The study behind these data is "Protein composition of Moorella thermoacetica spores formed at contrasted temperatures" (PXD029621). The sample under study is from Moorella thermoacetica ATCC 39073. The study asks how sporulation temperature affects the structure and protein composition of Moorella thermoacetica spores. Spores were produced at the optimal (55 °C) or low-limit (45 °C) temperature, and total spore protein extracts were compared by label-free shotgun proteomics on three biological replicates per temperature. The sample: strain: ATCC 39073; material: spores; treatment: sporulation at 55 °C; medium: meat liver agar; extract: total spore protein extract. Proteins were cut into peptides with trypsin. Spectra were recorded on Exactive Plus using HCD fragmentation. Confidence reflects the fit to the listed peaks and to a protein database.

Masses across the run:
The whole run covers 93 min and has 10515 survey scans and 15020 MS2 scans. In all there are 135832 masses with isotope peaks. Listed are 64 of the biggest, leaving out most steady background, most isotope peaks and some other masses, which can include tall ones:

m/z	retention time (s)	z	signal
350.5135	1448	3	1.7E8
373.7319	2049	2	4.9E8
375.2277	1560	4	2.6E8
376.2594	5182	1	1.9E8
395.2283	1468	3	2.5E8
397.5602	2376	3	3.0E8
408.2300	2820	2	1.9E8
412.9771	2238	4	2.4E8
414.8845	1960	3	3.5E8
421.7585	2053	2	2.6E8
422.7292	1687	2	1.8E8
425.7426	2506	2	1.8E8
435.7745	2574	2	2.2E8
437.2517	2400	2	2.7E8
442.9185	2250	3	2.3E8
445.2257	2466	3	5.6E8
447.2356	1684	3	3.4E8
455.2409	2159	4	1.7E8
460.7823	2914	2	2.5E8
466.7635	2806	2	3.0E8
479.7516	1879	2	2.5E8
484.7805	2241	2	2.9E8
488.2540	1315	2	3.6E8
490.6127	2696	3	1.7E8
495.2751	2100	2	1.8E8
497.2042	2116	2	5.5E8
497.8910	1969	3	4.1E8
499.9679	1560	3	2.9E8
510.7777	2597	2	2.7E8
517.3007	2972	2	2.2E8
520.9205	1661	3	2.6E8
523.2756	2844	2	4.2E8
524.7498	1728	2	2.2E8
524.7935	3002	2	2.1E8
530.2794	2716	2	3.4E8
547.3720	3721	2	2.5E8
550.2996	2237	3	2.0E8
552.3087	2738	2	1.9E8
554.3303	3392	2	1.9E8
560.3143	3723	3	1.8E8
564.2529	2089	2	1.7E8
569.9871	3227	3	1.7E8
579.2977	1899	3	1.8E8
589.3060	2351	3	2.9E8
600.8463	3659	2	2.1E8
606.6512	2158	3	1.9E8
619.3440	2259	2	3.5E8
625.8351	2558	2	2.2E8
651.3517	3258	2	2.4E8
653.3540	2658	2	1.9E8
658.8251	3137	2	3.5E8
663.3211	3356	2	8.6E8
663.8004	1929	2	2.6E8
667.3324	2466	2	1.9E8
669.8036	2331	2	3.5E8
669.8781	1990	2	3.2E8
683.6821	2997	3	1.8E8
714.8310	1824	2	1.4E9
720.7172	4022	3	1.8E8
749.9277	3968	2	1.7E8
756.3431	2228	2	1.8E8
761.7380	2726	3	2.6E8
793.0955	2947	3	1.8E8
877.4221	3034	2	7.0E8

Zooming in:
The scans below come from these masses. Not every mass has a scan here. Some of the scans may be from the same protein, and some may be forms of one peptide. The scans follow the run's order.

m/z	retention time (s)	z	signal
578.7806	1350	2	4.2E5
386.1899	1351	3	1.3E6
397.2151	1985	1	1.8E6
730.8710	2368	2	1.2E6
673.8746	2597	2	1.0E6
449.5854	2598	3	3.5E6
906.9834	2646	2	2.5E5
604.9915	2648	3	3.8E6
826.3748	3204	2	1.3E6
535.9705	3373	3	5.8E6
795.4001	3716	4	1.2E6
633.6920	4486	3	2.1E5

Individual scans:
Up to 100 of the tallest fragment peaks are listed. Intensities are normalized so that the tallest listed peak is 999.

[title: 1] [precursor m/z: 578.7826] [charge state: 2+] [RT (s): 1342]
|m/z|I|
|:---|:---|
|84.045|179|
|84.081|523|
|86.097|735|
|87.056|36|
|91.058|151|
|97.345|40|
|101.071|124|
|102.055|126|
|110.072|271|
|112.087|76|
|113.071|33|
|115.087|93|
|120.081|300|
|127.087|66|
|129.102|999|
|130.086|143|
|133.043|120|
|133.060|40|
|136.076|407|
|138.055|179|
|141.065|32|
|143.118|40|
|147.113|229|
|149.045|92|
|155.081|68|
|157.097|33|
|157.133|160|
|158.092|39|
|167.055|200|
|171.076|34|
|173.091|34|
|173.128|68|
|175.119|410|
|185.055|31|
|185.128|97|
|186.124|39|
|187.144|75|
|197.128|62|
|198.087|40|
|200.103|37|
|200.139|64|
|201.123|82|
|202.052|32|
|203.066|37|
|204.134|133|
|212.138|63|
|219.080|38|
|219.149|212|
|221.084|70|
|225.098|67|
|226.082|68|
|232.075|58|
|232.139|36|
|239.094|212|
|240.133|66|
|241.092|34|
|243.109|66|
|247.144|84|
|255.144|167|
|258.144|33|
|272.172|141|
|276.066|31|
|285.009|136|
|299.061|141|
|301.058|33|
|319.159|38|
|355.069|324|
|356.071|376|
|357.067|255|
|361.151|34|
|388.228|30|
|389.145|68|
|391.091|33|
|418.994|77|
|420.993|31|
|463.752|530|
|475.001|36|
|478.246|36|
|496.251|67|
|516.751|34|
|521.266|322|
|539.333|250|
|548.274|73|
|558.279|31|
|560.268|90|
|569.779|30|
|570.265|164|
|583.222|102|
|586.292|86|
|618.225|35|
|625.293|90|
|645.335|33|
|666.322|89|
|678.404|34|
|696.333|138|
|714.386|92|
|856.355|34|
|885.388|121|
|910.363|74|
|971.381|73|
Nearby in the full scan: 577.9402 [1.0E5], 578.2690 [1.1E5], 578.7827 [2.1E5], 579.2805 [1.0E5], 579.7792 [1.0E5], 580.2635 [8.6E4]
Matches:
* DDC[Carbamidomethyl]ARPGLPR	98%
Marked peaks: 175.119 -> y1, 272.172 -> y2, 539.333 -> y5, 463.752 -> y8++, 521.266 -> y9++, 391.091 -> b3, 618.225 -> b5, 885.388 -> b8, 158.092 -> y1-NH3, 255.144 -> y2-NH3, 678.404 -> y6-NH3, 203.066 -> a2, 569.779 -> parent-H2O++, 570.265 -> parent-NH3++, 86.097 -> imm L/I, 112.087 -> imm R-NH3, 133.043 -> imm C(cam)

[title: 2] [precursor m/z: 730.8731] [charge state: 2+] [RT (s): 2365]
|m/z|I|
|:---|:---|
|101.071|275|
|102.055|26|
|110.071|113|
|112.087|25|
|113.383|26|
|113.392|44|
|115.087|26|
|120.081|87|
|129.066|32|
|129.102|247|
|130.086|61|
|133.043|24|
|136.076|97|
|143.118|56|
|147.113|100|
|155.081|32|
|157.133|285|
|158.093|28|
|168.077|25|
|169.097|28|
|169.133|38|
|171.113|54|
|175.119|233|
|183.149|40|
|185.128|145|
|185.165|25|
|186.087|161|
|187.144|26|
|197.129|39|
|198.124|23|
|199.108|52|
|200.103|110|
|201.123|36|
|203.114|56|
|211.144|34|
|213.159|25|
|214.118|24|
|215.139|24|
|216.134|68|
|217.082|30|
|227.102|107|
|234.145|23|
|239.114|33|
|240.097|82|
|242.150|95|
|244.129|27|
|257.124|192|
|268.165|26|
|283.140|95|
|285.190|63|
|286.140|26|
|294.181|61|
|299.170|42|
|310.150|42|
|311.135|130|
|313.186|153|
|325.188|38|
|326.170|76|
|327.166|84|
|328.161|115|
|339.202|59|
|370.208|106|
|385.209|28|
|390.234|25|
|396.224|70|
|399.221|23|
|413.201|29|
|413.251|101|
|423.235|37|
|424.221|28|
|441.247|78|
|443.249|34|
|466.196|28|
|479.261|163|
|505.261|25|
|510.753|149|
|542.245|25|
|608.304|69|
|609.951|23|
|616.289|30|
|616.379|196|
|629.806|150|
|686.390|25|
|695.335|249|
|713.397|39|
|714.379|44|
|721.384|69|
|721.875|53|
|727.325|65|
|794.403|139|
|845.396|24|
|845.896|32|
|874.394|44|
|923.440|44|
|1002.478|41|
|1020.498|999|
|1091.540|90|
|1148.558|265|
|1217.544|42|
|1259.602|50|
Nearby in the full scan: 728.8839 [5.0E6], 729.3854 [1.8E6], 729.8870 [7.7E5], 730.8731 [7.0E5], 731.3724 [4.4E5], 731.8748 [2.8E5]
Matches:
* ALQGAPEVSEGQFK	99%
Marked peaks: 147.113 -> y1, 294.181 -> y2, 479.261 -> y4, 608.304 -> y5, 695.335 -> y6, 794.403 -> y7, 923.440 -> y8, 1020.498 -> y9, 510.753 -> y9++, 1091.540 -> y10, 1148.558 -> y11, 185.128 -> b2, 313.186 -> b3, 370.208 -> b4, 441.247 -> b5, 129.102 -> y1-H2O, 130.086 -> y1-NH3, 629.806 -> y12-H2O++, 423.235 -> b5-H2O, 424.221 -> b5-NH3, 157.133 -> a2, 285.190 -> a3, 413.251 -> a5, 129.066 -> internal GA, 158.093 -> internal QG-CO, 169.097 -> internal AP, 186.087 -> internal QG, 199.108 -> internal PE-CO, 217.082 -> internal SE, 227.102 -> internal PE, 242.150 -> internal LQ, 257.124 -> internal QGA, 299.170 -> internal LQG, 326.170 -> internal PEV, 413.201 -> internal PEVS, 542.245 -> internal PEVSE, 101.071 -> imm Q, 102.055 -> imm E, 120.081 -> imm F

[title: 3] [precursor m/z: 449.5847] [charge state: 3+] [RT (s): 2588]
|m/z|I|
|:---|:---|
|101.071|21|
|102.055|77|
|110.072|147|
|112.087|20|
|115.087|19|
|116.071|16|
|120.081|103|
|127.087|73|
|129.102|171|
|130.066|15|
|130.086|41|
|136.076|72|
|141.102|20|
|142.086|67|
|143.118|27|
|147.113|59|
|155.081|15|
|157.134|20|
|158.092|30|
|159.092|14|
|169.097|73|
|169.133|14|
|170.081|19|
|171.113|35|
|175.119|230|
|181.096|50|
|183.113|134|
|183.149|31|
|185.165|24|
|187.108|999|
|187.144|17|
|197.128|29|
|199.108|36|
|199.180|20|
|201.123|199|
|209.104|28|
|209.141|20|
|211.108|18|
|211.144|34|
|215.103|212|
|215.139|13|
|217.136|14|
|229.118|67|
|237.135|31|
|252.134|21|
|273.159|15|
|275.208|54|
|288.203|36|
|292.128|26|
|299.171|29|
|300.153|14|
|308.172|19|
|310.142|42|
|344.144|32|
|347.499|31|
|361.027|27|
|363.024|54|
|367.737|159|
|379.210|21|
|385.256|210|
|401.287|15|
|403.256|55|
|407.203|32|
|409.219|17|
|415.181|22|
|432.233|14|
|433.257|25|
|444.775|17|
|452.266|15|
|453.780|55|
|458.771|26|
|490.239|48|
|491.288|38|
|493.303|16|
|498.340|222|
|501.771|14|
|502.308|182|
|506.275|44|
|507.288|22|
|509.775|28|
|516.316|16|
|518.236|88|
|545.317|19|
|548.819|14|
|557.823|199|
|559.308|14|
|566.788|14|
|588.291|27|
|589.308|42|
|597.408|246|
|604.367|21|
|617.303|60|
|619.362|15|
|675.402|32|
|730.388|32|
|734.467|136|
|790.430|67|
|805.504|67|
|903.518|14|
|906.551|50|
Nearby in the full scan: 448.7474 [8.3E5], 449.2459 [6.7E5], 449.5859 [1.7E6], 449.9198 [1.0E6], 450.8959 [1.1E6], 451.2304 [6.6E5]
Matches:
* DVEPTAHVLPLR	99%
Marked peaks: 175.119 -> y1, 288.203 -> y2, 385.256 -> y3, 498.340 -> y4, 597.408 -> y5, 734.467 -> y6, 367.737 -> y6++, 805.504 -> y7, 403.256 -> y7++, 906.551 -> y8, 453.780 -> y8++, 502.308 -> y9++, 215.103 -> b2, 344.144 -> b3, 158.092 -> y1-NH3, 444.775 -> y8-H2O++, 493.303 -> y9-H2O++, 557.823 -> y10-H2O++, 187.108 -> a2, 171.113 -> internal PT-CO, 181.096 -> internal PT-H2O, 183.149 -> internal LP-CO, 199.108 -> internal PT, 201.123 -> internal VE-CO, 209.104 -> internal AH, 209.141 -> internal HV-CO, 211.108 -> internal VE-H2O, 211.144 -> internal LP, 229.118 -> internal VE, 237.135 -> internal HV, 308.172 -> internal AHV, 407.203 -> internal PTAH, 409.219 -> internal TAHV, 506.275 -> internal PTAHV, 102.055 -> imm E, 110.072 -> imm H, 112.087 -> imm R-NH3

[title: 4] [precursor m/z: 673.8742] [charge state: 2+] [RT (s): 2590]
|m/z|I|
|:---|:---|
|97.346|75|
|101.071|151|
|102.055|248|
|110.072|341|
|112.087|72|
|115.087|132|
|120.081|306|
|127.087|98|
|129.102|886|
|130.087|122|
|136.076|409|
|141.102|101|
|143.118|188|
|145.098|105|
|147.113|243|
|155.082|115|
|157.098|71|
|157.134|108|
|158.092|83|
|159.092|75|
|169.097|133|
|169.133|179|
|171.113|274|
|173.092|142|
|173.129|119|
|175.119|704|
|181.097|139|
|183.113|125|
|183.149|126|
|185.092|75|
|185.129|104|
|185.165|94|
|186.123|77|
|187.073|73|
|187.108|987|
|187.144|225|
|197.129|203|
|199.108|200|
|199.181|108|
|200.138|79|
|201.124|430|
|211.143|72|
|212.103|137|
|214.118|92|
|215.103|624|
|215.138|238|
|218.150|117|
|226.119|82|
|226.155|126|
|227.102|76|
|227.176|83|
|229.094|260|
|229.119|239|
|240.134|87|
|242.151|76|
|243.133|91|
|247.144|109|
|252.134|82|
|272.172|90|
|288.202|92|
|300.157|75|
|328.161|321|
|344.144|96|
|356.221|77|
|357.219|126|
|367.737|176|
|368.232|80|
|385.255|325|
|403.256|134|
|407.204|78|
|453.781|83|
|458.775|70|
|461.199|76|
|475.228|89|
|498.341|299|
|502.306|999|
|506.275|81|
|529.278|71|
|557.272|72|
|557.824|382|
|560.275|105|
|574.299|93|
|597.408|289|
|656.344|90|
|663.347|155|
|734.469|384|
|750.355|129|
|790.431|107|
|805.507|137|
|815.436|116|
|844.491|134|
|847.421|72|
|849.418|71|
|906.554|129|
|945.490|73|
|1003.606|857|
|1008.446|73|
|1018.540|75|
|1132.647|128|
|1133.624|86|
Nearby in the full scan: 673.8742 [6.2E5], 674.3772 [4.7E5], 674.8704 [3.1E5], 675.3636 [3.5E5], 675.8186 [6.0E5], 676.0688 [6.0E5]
The same neutral mass as scan 3, at another charge and at about the same time. Shared peaks include scan 3's y5, y6, y6++, y7, y7++, y8, y8++ and y9++.
Matches:
* DVEPTAHVLPLR	99%
Marked peaks: 175.119 -> y1, 288.202 -> y2, 385.255 -> y3, 498.341 -> y4, 597.408 -> y5, 734.469 -> y6, 367.737 -> y6++, 805.507 -> y7, 403.256 -> y7++, 906.554 -> y8, 453.781 -> y8++, 1003.606 -> y9, 502.306 -> y9++, 1132.647 -> y10, 215.103 -> b2, 344.144 -> b3, 849.418 -> b8, 158.092 -> y1-NH3, 368.232 -> y3-NH3, 557.824 -> y10-H2O++, 187.108 -> a2, 145.098 -> internal TA-CO, 155.082 -> internal TA-H2O, 171.113 -> internal PT-CO, 173.092 -> internal TA, 181.097 -> internal PT-H2O, 183.149 -> internal LP-CO, 199.108 -> internal PT, 201.124 -> internal VE-CO, 211.143 -> internal LP, 227.102 -> internal EP, 229.119 -> internal VE, 407.204 -> internal PTAH, 506.275 -> internal PTAHV, 102.055 -> imm E, 110.072 -> imm H, 112.087 -> imm R-NH3

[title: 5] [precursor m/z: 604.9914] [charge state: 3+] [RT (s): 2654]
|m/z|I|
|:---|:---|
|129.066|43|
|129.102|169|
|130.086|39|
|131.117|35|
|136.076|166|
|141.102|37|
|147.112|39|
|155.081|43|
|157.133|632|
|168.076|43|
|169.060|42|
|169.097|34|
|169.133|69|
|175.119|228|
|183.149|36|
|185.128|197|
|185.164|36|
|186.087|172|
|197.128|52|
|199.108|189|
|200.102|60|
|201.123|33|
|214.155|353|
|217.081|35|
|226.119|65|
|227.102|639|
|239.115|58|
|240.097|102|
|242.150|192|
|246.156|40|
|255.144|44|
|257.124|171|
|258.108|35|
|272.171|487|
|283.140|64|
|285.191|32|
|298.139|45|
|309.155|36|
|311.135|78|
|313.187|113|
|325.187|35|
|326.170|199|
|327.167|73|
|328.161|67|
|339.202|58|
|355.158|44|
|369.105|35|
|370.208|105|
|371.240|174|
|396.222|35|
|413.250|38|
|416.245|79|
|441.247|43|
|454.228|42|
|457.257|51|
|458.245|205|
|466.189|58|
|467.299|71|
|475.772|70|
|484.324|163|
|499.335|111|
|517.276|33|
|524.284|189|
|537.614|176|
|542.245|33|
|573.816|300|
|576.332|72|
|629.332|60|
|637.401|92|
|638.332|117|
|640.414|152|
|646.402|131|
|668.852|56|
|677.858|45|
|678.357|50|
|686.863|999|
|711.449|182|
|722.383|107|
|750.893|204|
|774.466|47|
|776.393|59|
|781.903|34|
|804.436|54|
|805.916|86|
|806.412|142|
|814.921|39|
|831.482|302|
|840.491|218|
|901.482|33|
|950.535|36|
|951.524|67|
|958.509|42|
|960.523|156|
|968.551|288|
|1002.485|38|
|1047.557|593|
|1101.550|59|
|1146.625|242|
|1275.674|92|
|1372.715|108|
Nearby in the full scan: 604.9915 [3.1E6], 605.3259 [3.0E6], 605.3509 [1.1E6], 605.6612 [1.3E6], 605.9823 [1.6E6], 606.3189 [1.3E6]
Compared with scan 2, the neutral mass is about 352.22 Da heavier. Shared peaks include that scan's b2, b3, b4 and b5. Shifted by that mass: that scan's y1 to 499.335 (y4 here), y2 to 646.402 (y5 here), y4 to 831.482 (y7 here), y5 to 960.523 (y8 here), y6 to 1047.557 (y9 here).
Matches:
* ALQGAPEVSEGQFKVPR	99%
Marked peaks: 175.119 -> y1, 272.171 -> y2, 371.240 -> y3, 499.335 -> y4, 646.402 -> y5, 774.466 -> y6, 831.482 -> y7, 416.245 -> y7++, 960.523 -> y8, 1047.557 -> y9, 524.284 -> y9++, 1146.625 -> y10, 573.816 -> y10++, 1275.674 -> y11, 638.332 -> y11++, 1372.715 -> y12, 686.863 -> y12++, 722.383 -> y13++, 750.893 -> y14++, 814.921 -> y15++, 185.128 -> b2, 313.187 -> b3, 370.208 -> b4, 441.247 -> b5, 255.144 -> y2-NH3, 629.332 -> y11-H2O++, 677.858 -> y12-H2O++, 678.357 -> y12-NH3++, 805.916 -> y15-H2O++, 806.412 -> y15-NH3++, 157.133 -> a2, 285.191 -> a3, 413.250 -> a5, 129.066 -> internal GA, 141.102 -> internal AP-CO, 169.097 -> internal AP, 169.133 -> internal VP-CO, 186.087 -> internal QG, 197.128 -> internal VP, 199.108 -> internal PE-CO, 214.155 -> internal LQ-CO, 217.081 -> internal SE, 226.119 -> internal GAP, 227.102 -> internal PE, 242.150 -> internal LQ, 257.124 -> internal QGA, 298.139 -> internal APE, 326.170 -> internal PEV, 355.158 -> internal GAPE, 542.245 -> internal PEVSE

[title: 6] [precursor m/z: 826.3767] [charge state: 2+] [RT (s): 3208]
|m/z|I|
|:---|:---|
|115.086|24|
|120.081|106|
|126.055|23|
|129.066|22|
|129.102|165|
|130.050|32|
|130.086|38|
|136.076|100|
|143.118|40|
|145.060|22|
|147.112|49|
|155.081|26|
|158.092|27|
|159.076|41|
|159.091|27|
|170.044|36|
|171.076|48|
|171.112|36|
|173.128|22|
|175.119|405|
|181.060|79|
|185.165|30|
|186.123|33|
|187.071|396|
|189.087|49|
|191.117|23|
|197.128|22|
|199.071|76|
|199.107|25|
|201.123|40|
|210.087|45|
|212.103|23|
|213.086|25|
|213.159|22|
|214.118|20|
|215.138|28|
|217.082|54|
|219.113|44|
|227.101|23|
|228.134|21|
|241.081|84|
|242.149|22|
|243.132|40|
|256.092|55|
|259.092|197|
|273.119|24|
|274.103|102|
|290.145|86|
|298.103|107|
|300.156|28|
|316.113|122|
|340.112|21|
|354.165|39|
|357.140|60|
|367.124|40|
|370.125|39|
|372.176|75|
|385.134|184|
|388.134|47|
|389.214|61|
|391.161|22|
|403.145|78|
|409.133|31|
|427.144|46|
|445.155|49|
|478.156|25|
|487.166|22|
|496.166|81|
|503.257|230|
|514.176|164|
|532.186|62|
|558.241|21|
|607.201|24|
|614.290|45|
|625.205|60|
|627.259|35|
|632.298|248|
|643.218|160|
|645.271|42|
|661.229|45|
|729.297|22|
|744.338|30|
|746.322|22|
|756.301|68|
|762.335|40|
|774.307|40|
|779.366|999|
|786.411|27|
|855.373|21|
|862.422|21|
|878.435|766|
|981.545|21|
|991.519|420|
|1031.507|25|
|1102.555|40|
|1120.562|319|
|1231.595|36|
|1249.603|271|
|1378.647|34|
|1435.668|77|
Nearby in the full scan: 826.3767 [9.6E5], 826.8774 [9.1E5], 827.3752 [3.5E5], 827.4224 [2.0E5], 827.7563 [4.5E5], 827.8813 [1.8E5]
Matches:
* ESGEEELVFENVDR	99%
Marked peaks: 175.119 -> y1, 290.145 -> y2, 389.214 -> y3, 503.257 -> y4, 632.298 -> y5, 779.366 -> y6, 878.435 -> y7, 991.519 -> y8, 1120.562 -> y9, 1249.603 -> y10, 1378.647 -> y11, 1435.668 -> y12, 217.082 -> b2, 274.103 -> b3, 403.145 -> b4, 532.186 -> b5, 661.229 -> b6, 774.307 -> b7, 158.092 -> y1-NH3, 273.119 -> y2-NH3, 614.290 -> y5-H2O, 762.335 -> y6-NH3, 1102.555 -> y9-H2O, 1231.595 -> y10-H2O, 199.071 -> b2-H2O, 256.092 -> b3-H2O, 385.134 -> b4-H2O, 514.176 -> b5-H2O, 643.218 -> b6-H2O, 756.301 -> b7-H2O, 855.373 -> b8-H2O, 189.087 -> a2, 746.322 -> a7, 145.060 -> internal SG, 159.076 -> internal GE-CO, 185.165 -> internal LV-CO, 186.123 -> internal NV-CO, 187.071 -> internal GE, 213.159 -> internal LV, 214.118 -> internal NV, 215.138 -> internal EL-CO, 241.081 -> internal EE-H2O, 243.132 -> internal EL, 259.092 -> internal EE, 298.103 -> internal GEE-H2O, 316.113 -> internal GEE, 354.165 -> internal EEL-H2O, 370.125 -> internal EEE-H2O, 372.176 -> internal EEL, 388.134 -> internal EEE, 391.161 -> internal FEN, 445.155 -> internal GEEE, 120.081 -> imm F

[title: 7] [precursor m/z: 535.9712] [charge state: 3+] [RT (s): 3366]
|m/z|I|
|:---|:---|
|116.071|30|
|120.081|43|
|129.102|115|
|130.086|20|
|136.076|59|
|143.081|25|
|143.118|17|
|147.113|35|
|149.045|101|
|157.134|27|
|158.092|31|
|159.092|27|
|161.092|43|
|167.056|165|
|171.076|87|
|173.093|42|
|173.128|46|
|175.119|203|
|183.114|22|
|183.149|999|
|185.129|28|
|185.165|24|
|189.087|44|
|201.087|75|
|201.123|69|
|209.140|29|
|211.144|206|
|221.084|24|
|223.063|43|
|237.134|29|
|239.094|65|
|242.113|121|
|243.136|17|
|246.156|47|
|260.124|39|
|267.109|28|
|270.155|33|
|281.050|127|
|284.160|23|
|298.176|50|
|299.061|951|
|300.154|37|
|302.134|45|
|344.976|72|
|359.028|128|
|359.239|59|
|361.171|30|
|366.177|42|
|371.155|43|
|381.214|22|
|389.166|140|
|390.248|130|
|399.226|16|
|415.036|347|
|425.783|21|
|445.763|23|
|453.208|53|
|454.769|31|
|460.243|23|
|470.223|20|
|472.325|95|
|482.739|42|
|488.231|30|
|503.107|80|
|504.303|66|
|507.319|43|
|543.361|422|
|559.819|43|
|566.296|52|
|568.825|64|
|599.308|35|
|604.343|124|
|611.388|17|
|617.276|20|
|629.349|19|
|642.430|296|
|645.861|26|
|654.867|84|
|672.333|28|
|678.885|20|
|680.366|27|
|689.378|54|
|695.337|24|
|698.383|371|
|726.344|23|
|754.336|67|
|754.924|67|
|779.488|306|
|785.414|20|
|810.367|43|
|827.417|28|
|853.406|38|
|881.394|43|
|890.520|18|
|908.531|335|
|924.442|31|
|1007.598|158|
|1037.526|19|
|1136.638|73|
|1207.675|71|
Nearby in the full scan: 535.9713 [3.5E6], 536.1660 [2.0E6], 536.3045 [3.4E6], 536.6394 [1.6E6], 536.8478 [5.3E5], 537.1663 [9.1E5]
Matches:
* PISTAEVEHVALLAR	99%
Marked peaks: 175.119 -> y1, 246.156 -> y2, 359.239 -> y3, 472.325 -> y4, 543.361 -> y5, 642.430 -> y6, 779.488 -> y7, 390.248 -> y7++, 908.531 -> y8, 454.769 -> y8++, 1007.598 -> y9, 504.303 -> y9++, 1136.638 -> y10, 568.825 -> y10++, 1207.675 -> y11, 604.343 -> y11++, 654.867 -> y12++, 754.924 -> y14++, 211.144 -> b2, 298.176 -> b3, 399.226 -> b4, 599.308 -> b6, 827.417 -> b8, 482.739 -> b9++, 158.092 -> y1-NH3, 890.520 -> y8-H2O, 445.763 -> y8-H2O++, 559.819 -> y10-H2O++, 645.861 -> y12-H2O++, 689.378 -> y13-H2O++, 381.214 -> b4-H2O, 680.366 -> b7-H2O, 183.149 -> a2, 157.134 -> internal AL-CO, 161.092 -> internal ST-CO, 171.076 -> internal ST-H2O, 173.093 -> internal TA, 173.128 -> internal IS-CO, 183.114 -> internal IS-H2O, 185.129 -> internal AL, 189.087 -> internal ST, 201.087 -> internal AE, 201.123 -> internal IS, 209.140 -> internal HV-CO, 237.134 -> internal HV, 242.113 -> internal STA-H2O, 260.124 -> internal STA, 267.109 -> internal EH, 300.154 -> internal AEV, 302.134 -> internal TAE, 366.177 -> internal VEH, 389.166 -> internal STAE

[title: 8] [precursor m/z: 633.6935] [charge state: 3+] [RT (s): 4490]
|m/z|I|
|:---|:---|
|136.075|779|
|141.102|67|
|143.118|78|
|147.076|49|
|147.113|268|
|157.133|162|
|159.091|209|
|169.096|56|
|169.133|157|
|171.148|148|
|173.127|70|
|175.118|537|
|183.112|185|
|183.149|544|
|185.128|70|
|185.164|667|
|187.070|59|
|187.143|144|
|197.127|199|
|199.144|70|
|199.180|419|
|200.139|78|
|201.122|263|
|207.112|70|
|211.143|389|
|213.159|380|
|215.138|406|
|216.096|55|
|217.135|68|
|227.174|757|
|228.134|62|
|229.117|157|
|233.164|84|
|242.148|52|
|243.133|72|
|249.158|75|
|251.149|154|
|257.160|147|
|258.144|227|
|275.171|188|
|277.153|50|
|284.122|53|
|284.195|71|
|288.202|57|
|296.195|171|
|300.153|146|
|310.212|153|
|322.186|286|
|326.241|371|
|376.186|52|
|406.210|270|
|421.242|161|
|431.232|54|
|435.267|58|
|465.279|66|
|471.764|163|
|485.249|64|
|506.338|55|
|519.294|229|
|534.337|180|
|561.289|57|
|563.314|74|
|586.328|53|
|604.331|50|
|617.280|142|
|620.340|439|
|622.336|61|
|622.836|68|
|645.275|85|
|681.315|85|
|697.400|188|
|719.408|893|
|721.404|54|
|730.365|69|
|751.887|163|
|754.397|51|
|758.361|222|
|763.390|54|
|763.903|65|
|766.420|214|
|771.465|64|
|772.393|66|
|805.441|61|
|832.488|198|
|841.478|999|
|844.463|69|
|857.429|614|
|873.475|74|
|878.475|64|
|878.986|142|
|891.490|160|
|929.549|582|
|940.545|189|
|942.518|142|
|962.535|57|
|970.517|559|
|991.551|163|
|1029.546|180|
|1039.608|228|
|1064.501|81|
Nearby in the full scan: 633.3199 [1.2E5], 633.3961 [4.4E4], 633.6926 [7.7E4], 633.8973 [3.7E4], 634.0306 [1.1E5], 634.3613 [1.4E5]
Matches:
* VLALHYC[Carbamidomethyl]LPIVTLMQK	99%
Marked peaks: 147.113 -> y1, 275.171 -> y2, 406.210 -> y3, 519.294 -> y4, 620.340 -> y5, 719.408 -> y6, 832.488 -> y7, 929.549 -> y8, 465.279 -> y8++, 751.887 -> y12++, 213.159 -> b2, 284.195 -> b3, 534.337 -> b5, 697.400 -> b6, 857.429 -> b7, 970.517 -> b8, 257.160 -> y2-H2O, 258.144 -> y2-NH3, 891.490 -> y15-H2O++, 185.164 -> a2, 942.518 -> a8, 310.212 -> internal PIV, 322.186 -> internal ALH, 435.267 -> internal LALH, 485.249 -> internal ALHY, 136.075 -> imm Y
Further peaks fit a co-eluting peptide: ILVVPVEDLLR (2+, m/z 633.40): 175.118 -> y1, 227.174 -> b2, 288.202 -> y2, 326.241 -> b3, 841.478 -> y7, 940.545 -> y8, 1039.608 -> y9

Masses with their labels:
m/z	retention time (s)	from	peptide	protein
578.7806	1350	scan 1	DDC[Carbamidomethyl]ARPGLPR	gatC
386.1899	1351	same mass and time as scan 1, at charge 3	DDC[Carbamidomethyl]ARPGLPR	gatC
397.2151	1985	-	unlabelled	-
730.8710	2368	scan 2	ALQGAPEVSEGQFK	gatC
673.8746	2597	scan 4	DVEPTAHVLPLR	gatC
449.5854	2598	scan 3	DVEPTAHVLPLR	gatC
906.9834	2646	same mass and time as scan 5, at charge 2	ALQGAPEVSEGQFKVPR	gatC
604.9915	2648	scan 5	ALQGAPEVSEGQFKVPR	gatC
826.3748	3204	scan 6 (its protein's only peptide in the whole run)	ESGEEELVFENVDR	RNA-binding protein (A0A5D3I5C8) (rests on one peptide)
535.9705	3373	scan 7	PISTAEVEHVALLAR	gatC
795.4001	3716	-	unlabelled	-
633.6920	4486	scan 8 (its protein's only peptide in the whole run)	VLALHYC[Carbamidomethyl]LPIVTLMQK	Sugar kinase (Q2RII8) (rests on one peptide)

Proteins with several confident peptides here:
- Scans 1, 2, 3, 4, 5 and 7: 5 peptides of Aspartyl/glutamyl-tRNA(Asn/Gln) amidotransferase subunit C (gatC, Q2RGY3). These scans cover residues 2-16, 48-59, 64-73 and 76-92 of its 94 residues.